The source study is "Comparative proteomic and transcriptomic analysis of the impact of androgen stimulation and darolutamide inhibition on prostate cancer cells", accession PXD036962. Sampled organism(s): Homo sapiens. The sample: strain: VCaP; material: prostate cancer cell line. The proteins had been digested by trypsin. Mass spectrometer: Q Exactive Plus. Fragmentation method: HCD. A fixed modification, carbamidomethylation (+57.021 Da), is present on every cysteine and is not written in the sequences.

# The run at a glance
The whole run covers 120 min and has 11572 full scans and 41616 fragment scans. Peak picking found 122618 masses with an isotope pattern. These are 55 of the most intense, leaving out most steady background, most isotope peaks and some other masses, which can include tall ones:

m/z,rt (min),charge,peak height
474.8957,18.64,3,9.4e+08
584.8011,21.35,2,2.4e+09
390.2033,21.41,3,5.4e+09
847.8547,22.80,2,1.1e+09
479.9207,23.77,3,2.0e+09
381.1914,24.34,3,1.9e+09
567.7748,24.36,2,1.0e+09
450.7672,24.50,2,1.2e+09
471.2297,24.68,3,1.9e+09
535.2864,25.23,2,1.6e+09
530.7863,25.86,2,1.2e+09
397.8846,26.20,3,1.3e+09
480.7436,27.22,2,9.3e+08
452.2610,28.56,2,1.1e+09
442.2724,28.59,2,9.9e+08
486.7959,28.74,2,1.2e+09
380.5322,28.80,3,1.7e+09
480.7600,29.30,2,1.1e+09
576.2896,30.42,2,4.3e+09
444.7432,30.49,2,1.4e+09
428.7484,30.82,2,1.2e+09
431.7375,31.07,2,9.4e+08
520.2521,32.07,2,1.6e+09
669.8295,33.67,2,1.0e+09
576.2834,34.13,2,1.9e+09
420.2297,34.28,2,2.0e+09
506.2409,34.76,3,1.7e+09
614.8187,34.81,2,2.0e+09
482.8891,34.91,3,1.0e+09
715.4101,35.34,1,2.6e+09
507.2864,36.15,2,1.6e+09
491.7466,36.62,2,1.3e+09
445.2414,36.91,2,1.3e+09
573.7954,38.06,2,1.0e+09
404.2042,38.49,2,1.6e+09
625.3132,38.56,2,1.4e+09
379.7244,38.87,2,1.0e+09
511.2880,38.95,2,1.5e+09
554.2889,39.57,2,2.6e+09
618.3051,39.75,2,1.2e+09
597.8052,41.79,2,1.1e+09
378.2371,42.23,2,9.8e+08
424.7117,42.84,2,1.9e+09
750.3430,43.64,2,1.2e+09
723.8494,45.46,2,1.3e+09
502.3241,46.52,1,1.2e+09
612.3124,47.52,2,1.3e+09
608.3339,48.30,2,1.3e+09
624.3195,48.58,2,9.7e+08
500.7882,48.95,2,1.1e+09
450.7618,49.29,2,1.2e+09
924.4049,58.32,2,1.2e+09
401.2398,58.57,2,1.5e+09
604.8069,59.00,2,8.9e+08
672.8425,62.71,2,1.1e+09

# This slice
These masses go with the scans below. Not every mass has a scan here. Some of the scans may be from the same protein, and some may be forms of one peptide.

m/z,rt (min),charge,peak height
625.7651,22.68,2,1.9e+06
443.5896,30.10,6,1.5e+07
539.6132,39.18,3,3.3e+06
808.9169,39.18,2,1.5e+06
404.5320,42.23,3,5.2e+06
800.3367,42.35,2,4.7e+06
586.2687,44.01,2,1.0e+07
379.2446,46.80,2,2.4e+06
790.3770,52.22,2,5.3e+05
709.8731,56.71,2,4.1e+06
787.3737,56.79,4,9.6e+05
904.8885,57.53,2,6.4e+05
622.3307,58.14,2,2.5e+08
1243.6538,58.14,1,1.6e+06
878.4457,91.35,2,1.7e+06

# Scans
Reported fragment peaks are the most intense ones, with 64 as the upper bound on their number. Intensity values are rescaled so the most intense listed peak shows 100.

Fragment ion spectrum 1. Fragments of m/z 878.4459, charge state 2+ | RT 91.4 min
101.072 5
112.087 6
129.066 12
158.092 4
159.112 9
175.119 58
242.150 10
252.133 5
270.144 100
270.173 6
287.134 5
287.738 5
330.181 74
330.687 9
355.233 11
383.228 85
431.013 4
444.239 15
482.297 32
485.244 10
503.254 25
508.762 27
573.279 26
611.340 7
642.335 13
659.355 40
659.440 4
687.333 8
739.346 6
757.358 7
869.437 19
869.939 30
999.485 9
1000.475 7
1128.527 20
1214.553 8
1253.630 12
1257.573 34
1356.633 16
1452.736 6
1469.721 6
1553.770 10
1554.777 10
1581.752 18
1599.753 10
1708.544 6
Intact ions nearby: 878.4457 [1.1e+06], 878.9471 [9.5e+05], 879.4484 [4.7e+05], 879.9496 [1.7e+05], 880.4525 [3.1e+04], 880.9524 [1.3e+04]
Proposed peptide: (+27.99)-IQLVEEELDRAQER (prob. 0.90)
What each peak is:
  270.144 b2
  383.228 b3
  175.119 y1
  659.355 y5
  1257.573 y10-NH3
  482.297 b4
  869.939 precursor-NH3++
  508.762 y8++
  573.279 y9++
  503.254 y4
  1128.527 y9-NH3
  869.437 b7
  1581.752 b13
  1356.633 y11-NH3
  444.239 y7++
  642.335 y5-NH3
  1253.630 b10
  355.233 a3
  1554.777 a13 isotope
  242.150 a2
  485.244 y4-H2O
  1553.770 a13
  999.485 y8-NH3
  687.333 y11++
  757.358 y6-NH3
  611.340 b5
  112.087 immonium R-NH3
  1469.721 y12-NH3
  1452.736 b12
  101.072 immonium Q
  287.134 y2-NH3
  252.133 b2-H2O
  158.092 y1-NH3

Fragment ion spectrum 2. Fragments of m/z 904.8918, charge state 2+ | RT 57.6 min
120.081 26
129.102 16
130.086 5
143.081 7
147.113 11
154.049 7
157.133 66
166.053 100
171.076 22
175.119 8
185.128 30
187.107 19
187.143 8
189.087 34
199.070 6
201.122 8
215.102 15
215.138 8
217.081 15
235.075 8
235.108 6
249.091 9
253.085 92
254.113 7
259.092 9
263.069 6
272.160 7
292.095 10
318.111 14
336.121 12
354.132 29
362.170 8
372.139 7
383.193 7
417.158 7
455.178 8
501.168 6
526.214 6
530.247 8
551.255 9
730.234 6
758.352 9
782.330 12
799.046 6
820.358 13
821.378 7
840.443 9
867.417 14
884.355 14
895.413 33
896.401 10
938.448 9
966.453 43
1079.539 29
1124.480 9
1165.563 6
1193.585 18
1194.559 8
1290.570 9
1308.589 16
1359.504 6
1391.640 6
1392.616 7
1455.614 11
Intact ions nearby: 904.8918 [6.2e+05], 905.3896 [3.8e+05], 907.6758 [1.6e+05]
Proposed peptide: AISEELDHALNDM(+15.99)TSM(+15.99) (prob. 0.99)
What each peak is:
  166.053 y1
  253.085 y2
  157.133 a2
  966.453 b9
  189.087 y2-CH4SO
  895.413 b8
  185.128 b2
  354.132 y3
  1079.539 b10
  1193.585 b11
  1308.589 b12
  217.081 internal SE
  867.417 a8
  336.121 y3-H2O
  249.091 internal M(+15.99)T
  758.352 b7
  259.092 internal EE
  235.075 y2-H2O
  201.122 internal IS
  530.247 b5
  383.193 b4-H2O
  272.160 b3
  526.214 y9++
  1391.640 b13-CH4SO
  501.168 y4
  263.069 internal DM(+15.99)
  730.234 y6
  199.070 internal SE-H2O

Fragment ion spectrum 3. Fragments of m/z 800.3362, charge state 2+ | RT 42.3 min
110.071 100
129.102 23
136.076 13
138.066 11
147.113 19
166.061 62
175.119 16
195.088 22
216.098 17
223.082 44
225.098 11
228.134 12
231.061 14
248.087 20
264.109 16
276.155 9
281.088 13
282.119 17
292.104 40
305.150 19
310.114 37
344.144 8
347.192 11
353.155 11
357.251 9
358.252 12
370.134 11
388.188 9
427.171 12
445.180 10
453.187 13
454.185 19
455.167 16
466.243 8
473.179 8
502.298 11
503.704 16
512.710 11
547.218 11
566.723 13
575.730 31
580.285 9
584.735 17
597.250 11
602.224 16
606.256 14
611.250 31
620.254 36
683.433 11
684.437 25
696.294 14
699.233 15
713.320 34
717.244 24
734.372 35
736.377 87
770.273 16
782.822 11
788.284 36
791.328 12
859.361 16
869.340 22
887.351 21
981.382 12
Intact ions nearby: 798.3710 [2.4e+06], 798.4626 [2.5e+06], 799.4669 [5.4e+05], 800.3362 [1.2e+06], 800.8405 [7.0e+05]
Proposed peptide: (+27.99)-HGSYEDAVHSGALND (prob. 0.90)
What each peak is:
  110.071 immonium H
  166.061 b1
  223.082 b2
  292.104 b3-H2O
  310.114 b3
  620.254 b12++
  788.284 b7
  713.320 y7
  611.250 b12-H2O++
  575.730 b11-H2O++
  717.244 b6
  869.340 b8-H2O
  195.088 a2
  887.351 b8
  248.087 y2
  584.735 b11++
  216.098 internal SGA
  282.119 a3
  602.224 b5
  859.361 a8
  770.273 b7-H2O
  455.167 b4-H2O
  503.704 b9-H2O++
  699.233 b6-H2O
  696.294 y7-NH3
  231.061 y2-NH3
  136.076 immonium Y
  228.134 internal LN
  791.328 precursor-H2O++
  225.098 internal HS
  138.066 a1
  353.155 internal HSGA
  512.710 b9++
  547.218 b10-H2O++
  445.180 a4
  473.179 b4
  344.144 y3-NH3

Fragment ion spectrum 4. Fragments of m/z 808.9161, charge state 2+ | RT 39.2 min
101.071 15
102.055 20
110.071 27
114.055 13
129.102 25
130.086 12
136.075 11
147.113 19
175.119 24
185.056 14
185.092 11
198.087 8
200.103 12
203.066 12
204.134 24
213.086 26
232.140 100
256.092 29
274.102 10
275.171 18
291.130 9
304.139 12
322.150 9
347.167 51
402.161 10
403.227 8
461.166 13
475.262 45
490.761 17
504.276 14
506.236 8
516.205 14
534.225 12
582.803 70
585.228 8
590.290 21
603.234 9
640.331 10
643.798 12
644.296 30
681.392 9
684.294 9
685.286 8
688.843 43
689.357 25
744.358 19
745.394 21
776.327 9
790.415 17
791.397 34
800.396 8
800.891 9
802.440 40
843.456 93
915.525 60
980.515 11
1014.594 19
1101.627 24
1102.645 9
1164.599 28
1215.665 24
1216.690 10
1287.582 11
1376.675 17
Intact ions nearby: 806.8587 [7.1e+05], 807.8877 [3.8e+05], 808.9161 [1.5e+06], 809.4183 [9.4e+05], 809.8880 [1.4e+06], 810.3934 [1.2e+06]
Proposed peptide: DSAQNSVIIVDKN(+0.98)GR (prob. 0.99)
What each peak is:
  232.140 y2
  915.525 y8
  347.167 y3
  475.262 y4
  802.440 y7
  256.092 b3-H2O
  689.357 y6
  1101.627 y10
  175.119 y1
  1215.665 y11
  590.290 y5
  1014.594 y9
  101.071 immonium Q
  185.056 b2-H2O
  516.205 b5
  200.103 internal AQ
  203.066 b2
  274.102 b3
  402.161 b4
  684.294 b7-H2O
  603.234 b6
  800.891 precursor-NH3++ isotope
  585.228 b6-H2O
  800.396 precursor-NH3++

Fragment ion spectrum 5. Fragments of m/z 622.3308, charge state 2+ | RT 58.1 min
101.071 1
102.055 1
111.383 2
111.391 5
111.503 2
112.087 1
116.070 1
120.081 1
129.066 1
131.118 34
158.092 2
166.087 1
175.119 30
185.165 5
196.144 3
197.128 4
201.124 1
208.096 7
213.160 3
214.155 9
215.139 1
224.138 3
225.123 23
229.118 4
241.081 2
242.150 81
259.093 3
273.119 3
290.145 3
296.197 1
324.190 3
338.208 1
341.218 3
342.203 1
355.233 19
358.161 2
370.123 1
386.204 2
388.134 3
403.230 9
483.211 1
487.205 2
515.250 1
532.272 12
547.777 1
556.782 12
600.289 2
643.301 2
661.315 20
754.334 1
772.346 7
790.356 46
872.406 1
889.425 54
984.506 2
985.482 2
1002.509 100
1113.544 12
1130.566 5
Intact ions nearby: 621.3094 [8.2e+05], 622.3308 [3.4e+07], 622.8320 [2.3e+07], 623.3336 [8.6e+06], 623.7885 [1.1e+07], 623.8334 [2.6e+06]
Proposed peptide: IQLVEEELDR (prob. 0.99)
What each peak is:
  1002.509 y8
  242.150 b2
  889.425 y7
  790.356 y6
  175.119 y1
  225.123 b2-NH3
  661.315 y5
  355.233 b3
  532.272 y4
  556.782 y9-H2O++
  1113.544 y9-NH3
  214.155 a2
  403.230 y3
  772.346 y6-H2O
  185.165 internal LV-CO
  1130.566 y9
  229.118 internal VE
  290.145 y2
  259.093 internal EE
  341.218 internal QLV
  388.134 internal EEE
  224.138 b2-H2O
  213.160 internal LV
  324.190 internal LVE-H2O
  273.119 y2-NH3
  643.301 y5-H2O
  386.204 y3-NH3
  158.092 y1-NH3
  358.161 internal VEE
  487.205 internal VEEE
  984.506 y8-H2O
  241.081 internal EE-H2O
  985.482 y8-NH3
  338.208 b3-NH3
  370.123 internal EEE-H2O
  101.071 immonium Q
  342.203 internal LVE
  201.124 internal VE-CO
  102.055 immonium E
  515.250 y4-NH3
  112.087 immonium R-NH3
  872.406 y7-NH3

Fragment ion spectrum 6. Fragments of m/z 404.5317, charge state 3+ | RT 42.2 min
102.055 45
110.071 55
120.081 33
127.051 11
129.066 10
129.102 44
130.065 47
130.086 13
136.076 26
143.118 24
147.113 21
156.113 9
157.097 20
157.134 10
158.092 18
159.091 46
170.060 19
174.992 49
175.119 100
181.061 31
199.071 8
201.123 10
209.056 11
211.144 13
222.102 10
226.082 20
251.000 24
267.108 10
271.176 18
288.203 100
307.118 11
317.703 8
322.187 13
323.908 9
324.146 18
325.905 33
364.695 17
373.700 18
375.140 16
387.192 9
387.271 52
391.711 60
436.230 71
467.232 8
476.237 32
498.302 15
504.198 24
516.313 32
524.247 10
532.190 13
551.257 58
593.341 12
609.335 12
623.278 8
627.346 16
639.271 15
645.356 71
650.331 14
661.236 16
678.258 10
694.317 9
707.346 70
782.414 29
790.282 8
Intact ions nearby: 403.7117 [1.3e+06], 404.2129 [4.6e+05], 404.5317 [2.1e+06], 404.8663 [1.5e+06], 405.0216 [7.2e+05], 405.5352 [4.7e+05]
Proposed peptide: ENWHEEVLR (prob. 0.99)
What each peak is:
  175.119 y1
  288.203 y2
  645.356 y5
  391.711 y6++
  110.071 immonium H
  387.271 y3
  159.091 immonium W
  102.055 a1
  476.237 y7-NH3++
  516.313 y4
  782.414 y6
  226.082 b2-H2O
  324.146 internal WH
  271.176 y2-NH3
  158.092 y1-NH3
  627.346 y5-H2O
  498.302 y4-H2O
  678.258 b5-H2O
  267.108 internal HE

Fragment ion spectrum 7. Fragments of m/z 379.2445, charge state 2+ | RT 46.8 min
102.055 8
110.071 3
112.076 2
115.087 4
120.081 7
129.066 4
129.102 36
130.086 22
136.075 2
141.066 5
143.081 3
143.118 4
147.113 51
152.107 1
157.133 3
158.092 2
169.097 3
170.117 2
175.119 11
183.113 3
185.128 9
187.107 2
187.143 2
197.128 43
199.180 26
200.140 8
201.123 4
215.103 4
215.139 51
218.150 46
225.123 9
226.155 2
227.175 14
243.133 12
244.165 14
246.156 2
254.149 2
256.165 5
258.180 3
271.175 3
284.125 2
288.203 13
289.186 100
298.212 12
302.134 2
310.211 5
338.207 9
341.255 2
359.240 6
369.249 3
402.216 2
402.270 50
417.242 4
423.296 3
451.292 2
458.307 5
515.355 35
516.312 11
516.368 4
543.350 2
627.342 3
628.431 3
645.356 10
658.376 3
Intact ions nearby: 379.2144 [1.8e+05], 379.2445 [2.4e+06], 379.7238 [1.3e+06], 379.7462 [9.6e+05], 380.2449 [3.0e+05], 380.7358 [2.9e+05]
Proposed peptide: ELLIAAK (prob. 0.50); EILLAAK (prob. 0.50)
The I/L forms fit the peaks equally well.
What each peak is (top candidate):
  289.186 y3
  147.113 y1
  215.139 a2
  402.270 y4
  218.150 y2
  129.102 y1-H2O
  515.355 y5
  199.180 internal LL-CO
  130.086 y1-NH3
  227.175 internal LL
  243.133 b2
  298.212 internal LIA
  225.123 b2-H2O
  185.128 internal IA
  338.207 b3-H2O
  102.055 a1
  200.140 y2-H2O
  256.165 internal IAA
  201.123 y2-NH3
  115.087 internal AA-CO
  157.133 internal IA-CO
  271.175 y3-H2O
  258.180 y5++
  143.081 internal AA
  369.249 internal LIAA
  451.292 b4-H2O

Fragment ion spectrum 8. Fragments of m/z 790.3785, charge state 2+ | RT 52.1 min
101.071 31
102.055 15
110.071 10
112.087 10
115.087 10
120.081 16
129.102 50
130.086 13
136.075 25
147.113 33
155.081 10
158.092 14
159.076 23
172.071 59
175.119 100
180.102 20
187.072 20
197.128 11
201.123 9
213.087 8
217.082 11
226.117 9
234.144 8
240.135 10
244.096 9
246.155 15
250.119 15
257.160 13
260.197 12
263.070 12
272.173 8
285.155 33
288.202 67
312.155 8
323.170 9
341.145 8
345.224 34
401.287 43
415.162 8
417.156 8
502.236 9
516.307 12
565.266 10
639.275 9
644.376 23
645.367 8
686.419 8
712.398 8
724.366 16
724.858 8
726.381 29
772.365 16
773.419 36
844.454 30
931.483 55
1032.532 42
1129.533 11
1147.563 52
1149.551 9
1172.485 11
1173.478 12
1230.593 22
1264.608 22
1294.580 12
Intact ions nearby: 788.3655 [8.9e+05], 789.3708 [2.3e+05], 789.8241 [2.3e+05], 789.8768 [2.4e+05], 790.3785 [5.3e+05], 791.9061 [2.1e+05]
Proposed peptide: GNLM(+15.99)DTSAEQDLIR at M+1 (prob. 0.99)
What each peak is:
  175.119 y1
  288.202 y2
  172.071 b2
  931.483 y8
  1147.563 y10
  401.287 y3
  1032.532 y9
  773.419 y6
  285.155 b3
  101.071 immonium Q
  844.454 y7
  159.076 internal SA
  644.376 y5
  1230.593 y11-CH4SO
  102.055 immonium E
  158.092 y1-NH3
  257.160 a3
  263.070 internal M(+15.99)D
  217.082 internal DT
  112.087 immonium R-NH3
  415.162 b4-NH3

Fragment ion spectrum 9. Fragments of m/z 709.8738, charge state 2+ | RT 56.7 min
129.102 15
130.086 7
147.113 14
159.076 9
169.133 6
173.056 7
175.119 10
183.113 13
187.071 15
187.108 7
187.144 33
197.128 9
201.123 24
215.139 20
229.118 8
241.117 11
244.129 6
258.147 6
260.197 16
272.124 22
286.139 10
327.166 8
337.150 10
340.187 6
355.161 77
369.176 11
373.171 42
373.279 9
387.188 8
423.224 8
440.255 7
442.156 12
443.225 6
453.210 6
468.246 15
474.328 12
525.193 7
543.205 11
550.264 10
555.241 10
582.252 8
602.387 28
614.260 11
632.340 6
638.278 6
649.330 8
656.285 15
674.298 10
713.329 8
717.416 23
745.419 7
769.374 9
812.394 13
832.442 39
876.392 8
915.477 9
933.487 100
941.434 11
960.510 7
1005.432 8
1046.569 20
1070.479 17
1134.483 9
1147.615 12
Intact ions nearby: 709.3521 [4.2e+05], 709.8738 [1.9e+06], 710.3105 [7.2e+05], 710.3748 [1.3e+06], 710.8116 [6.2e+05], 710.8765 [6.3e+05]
Proposed peptide: GDVTITN(+0.98)DGATILK (prob. 0.99)
What each peak is:
  933.487 y9
  355.161 b4-H2O
  373.171 b4
  832.442 y8
  187.144 internal TI-CO
  602.387 y6
  201.123 internal VT
  717.416 y7
  272.124 b3
  1046.569 y10
  215.139 internal TI
  260.197 y2
  129.102 y1-H2O
  468.246 b5-H2O
  147.113 y1
  183.113 internal VT-H2O
  1147.615 y11
  474.328 y4
  915.477 y9-H2O
  373.279 y3
  197.128 internal TI-H2O
  130.086 y1-NH3
  173.056 b2
  244.129 a3

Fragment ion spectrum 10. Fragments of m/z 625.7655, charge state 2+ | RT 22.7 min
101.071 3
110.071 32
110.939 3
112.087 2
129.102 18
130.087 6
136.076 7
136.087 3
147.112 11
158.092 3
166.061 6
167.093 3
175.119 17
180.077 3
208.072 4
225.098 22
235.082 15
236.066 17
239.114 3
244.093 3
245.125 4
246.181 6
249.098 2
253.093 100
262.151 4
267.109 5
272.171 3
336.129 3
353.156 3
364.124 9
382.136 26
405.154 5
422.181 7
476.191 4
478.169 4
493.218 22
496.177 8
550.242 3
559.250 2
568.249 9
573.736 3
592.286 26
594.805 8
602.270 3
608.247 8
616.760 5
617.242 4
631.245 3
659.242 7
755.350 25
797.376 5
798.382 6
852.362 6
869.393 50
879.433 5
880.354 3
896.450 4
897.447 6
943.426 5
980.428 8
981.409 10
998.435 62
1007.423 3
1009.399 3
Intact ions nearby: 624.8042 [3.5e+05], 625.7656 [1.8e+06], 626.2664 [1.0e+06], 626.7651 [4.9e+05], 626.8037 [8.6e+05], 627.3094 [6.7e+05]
Proposed peptide: DHENYVACSR (prob. 0.99)
What each peak is:
  253.093 b2
  998.435 y8
  869.393 y7
  110.071 immonium H
  592.286 y5
  382.136 b3
  755.350 y6
  225.098 a2
  493.218 y4
  175.119 y1
  235.082 b2-H2O
  981.409 y8-NH3
  364.124 b3-H2O
  568.249 y9++
  496.177 b4
  980.428 y8-H2O
  659.242 b5
  422.181 y3
  136.076 immonium Y
  852.362 y7-NH3
  267.109 internal HE
  405.154 y3-NH3
  616.760 precursor-H2O++
  262.151 y2
  245.125 y2-NH3
  478.169 b4-H2O
  476.191 y4-NH3
  631.245 a5
  244.093 internal EN
  239.114 internal HE-CO
  158.092 y1-NH3
  249.098 internal HE-H2O
  112.087 immonium R-NH3
  559.250 y9-H2O++

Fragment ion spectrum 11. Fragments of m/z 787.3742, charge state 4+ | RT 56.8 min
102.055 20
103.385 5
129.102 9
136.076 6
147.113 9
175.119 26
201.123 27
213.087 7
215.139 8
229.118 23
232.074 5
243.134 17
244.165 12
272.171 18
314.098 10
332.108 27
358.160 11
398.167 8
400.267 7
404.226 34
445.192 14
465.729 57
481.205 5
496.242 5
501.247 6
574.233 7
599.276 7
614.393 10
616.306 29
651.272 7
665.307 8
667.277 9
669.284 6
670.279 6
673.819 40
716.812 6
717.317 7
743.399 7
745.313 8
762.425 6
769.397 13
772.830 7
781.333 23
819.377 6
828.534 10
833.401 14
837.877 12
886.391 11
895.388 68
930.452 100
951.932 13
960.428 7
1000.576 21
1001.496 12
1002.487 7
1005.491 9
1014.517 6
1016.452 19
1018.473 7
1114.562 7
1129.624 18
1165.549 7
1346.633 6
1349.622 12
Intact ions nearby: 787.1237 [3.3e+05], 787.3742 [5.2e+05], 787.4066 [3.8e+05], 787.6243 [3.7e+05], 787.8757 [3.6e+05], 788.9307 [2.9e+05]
Proposed peptide: ERENSESKEEDVEIDIELAPGDQTSTPK at M+1 (prob. 0.99)
What each peak is:
  930.452 y9
  895.388 b15++
  465.729 y9++
  201.123 internal VE-CO
  781.333 b13++
  229.118 internal VE
  102.055 a1
  1016.452 b17++
  243.134 internal EI
  445.192 b11+++
  833.401 y8
  951.932 b16++
  1001.496 y10
  244.165 y2
  837.877 b14++
  358.160 internal EID
  886.391 b15-H2O++
  667.277 b11++
  129.102 y1-H2O
  147.113 y1
  745.313 b6
  215.139 internal EI-CO
  398.167 b3-NH3
  960.428 b8
  717.317 a6
  716.812 b12++
  501.247 y10++

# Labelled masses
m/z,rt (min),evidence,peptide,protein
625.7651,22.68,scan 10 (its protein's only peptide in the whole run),DHENYVACSR,SGSM3 (rests on one peptide)
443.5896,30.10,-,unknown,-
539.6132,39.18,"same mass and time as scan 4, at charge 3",DSAQNSVIIVDKN(+0.98)GR,TFRC
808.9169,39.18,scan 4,DSAQNSVIIVDKN(+0.98)GR,TFRC
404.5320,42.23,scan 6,ENWHEEVLR,TRRAP
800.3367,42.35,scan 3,(+27.99)-HGSYEDAVHSGALND,TCP1
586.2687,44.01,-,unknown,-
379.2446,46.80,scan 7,ELLIAAK (I or L uncertain),TRRAP (or a close relative)
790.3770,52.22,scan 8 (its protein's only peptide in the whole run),GNLM(+15.99)DTSAEQDLIR at M+1,BBS2 (rests on one peptide)
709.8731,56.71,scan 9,GDVTITN(+0.98)DGATILK,TCP1 (or a close relative)
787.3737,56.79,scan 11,ERENSESKEEDVEIDIELAPGDQTSTPK at M+1,TRRAP
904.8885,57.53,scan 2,AISEELDHALNDM(+15.99)TSM(+15.99),a variant or close relative of TPM1
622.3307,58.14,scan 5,IQLVEEELDR,TPM1 (or a close relative)
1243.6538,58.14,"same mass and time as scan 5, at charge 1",IQLVEEELDR,TPM1 (or a close relative)
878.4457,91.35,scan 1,(+27.99)-IQLVEEELDRAQER,TPM1 (or a close relative)

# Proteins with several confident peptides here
- Scans 1, 2 and 5: 3 peptides of Tropomyosin alpha-1 chain (TPM1, P09493) or of its close relatives.
- Scans 3 and 9: 2 peptides of T-complex protein 1 subunit alpha (TCP1, P17987). These scans cover residues 50-63 and 542-556 of its 556 residues. 1 of the peptides could also come from a close relative.
- Scans 6, 7 and 11: 3 peptides of Transformation/transcription domain-associated protein (TRRAP, Q9Y4A5). These scans cover residues 330-336, 2548-2575 and 3330-3338 of its 3859 residues. 1 of the peptides could also come from a close relative.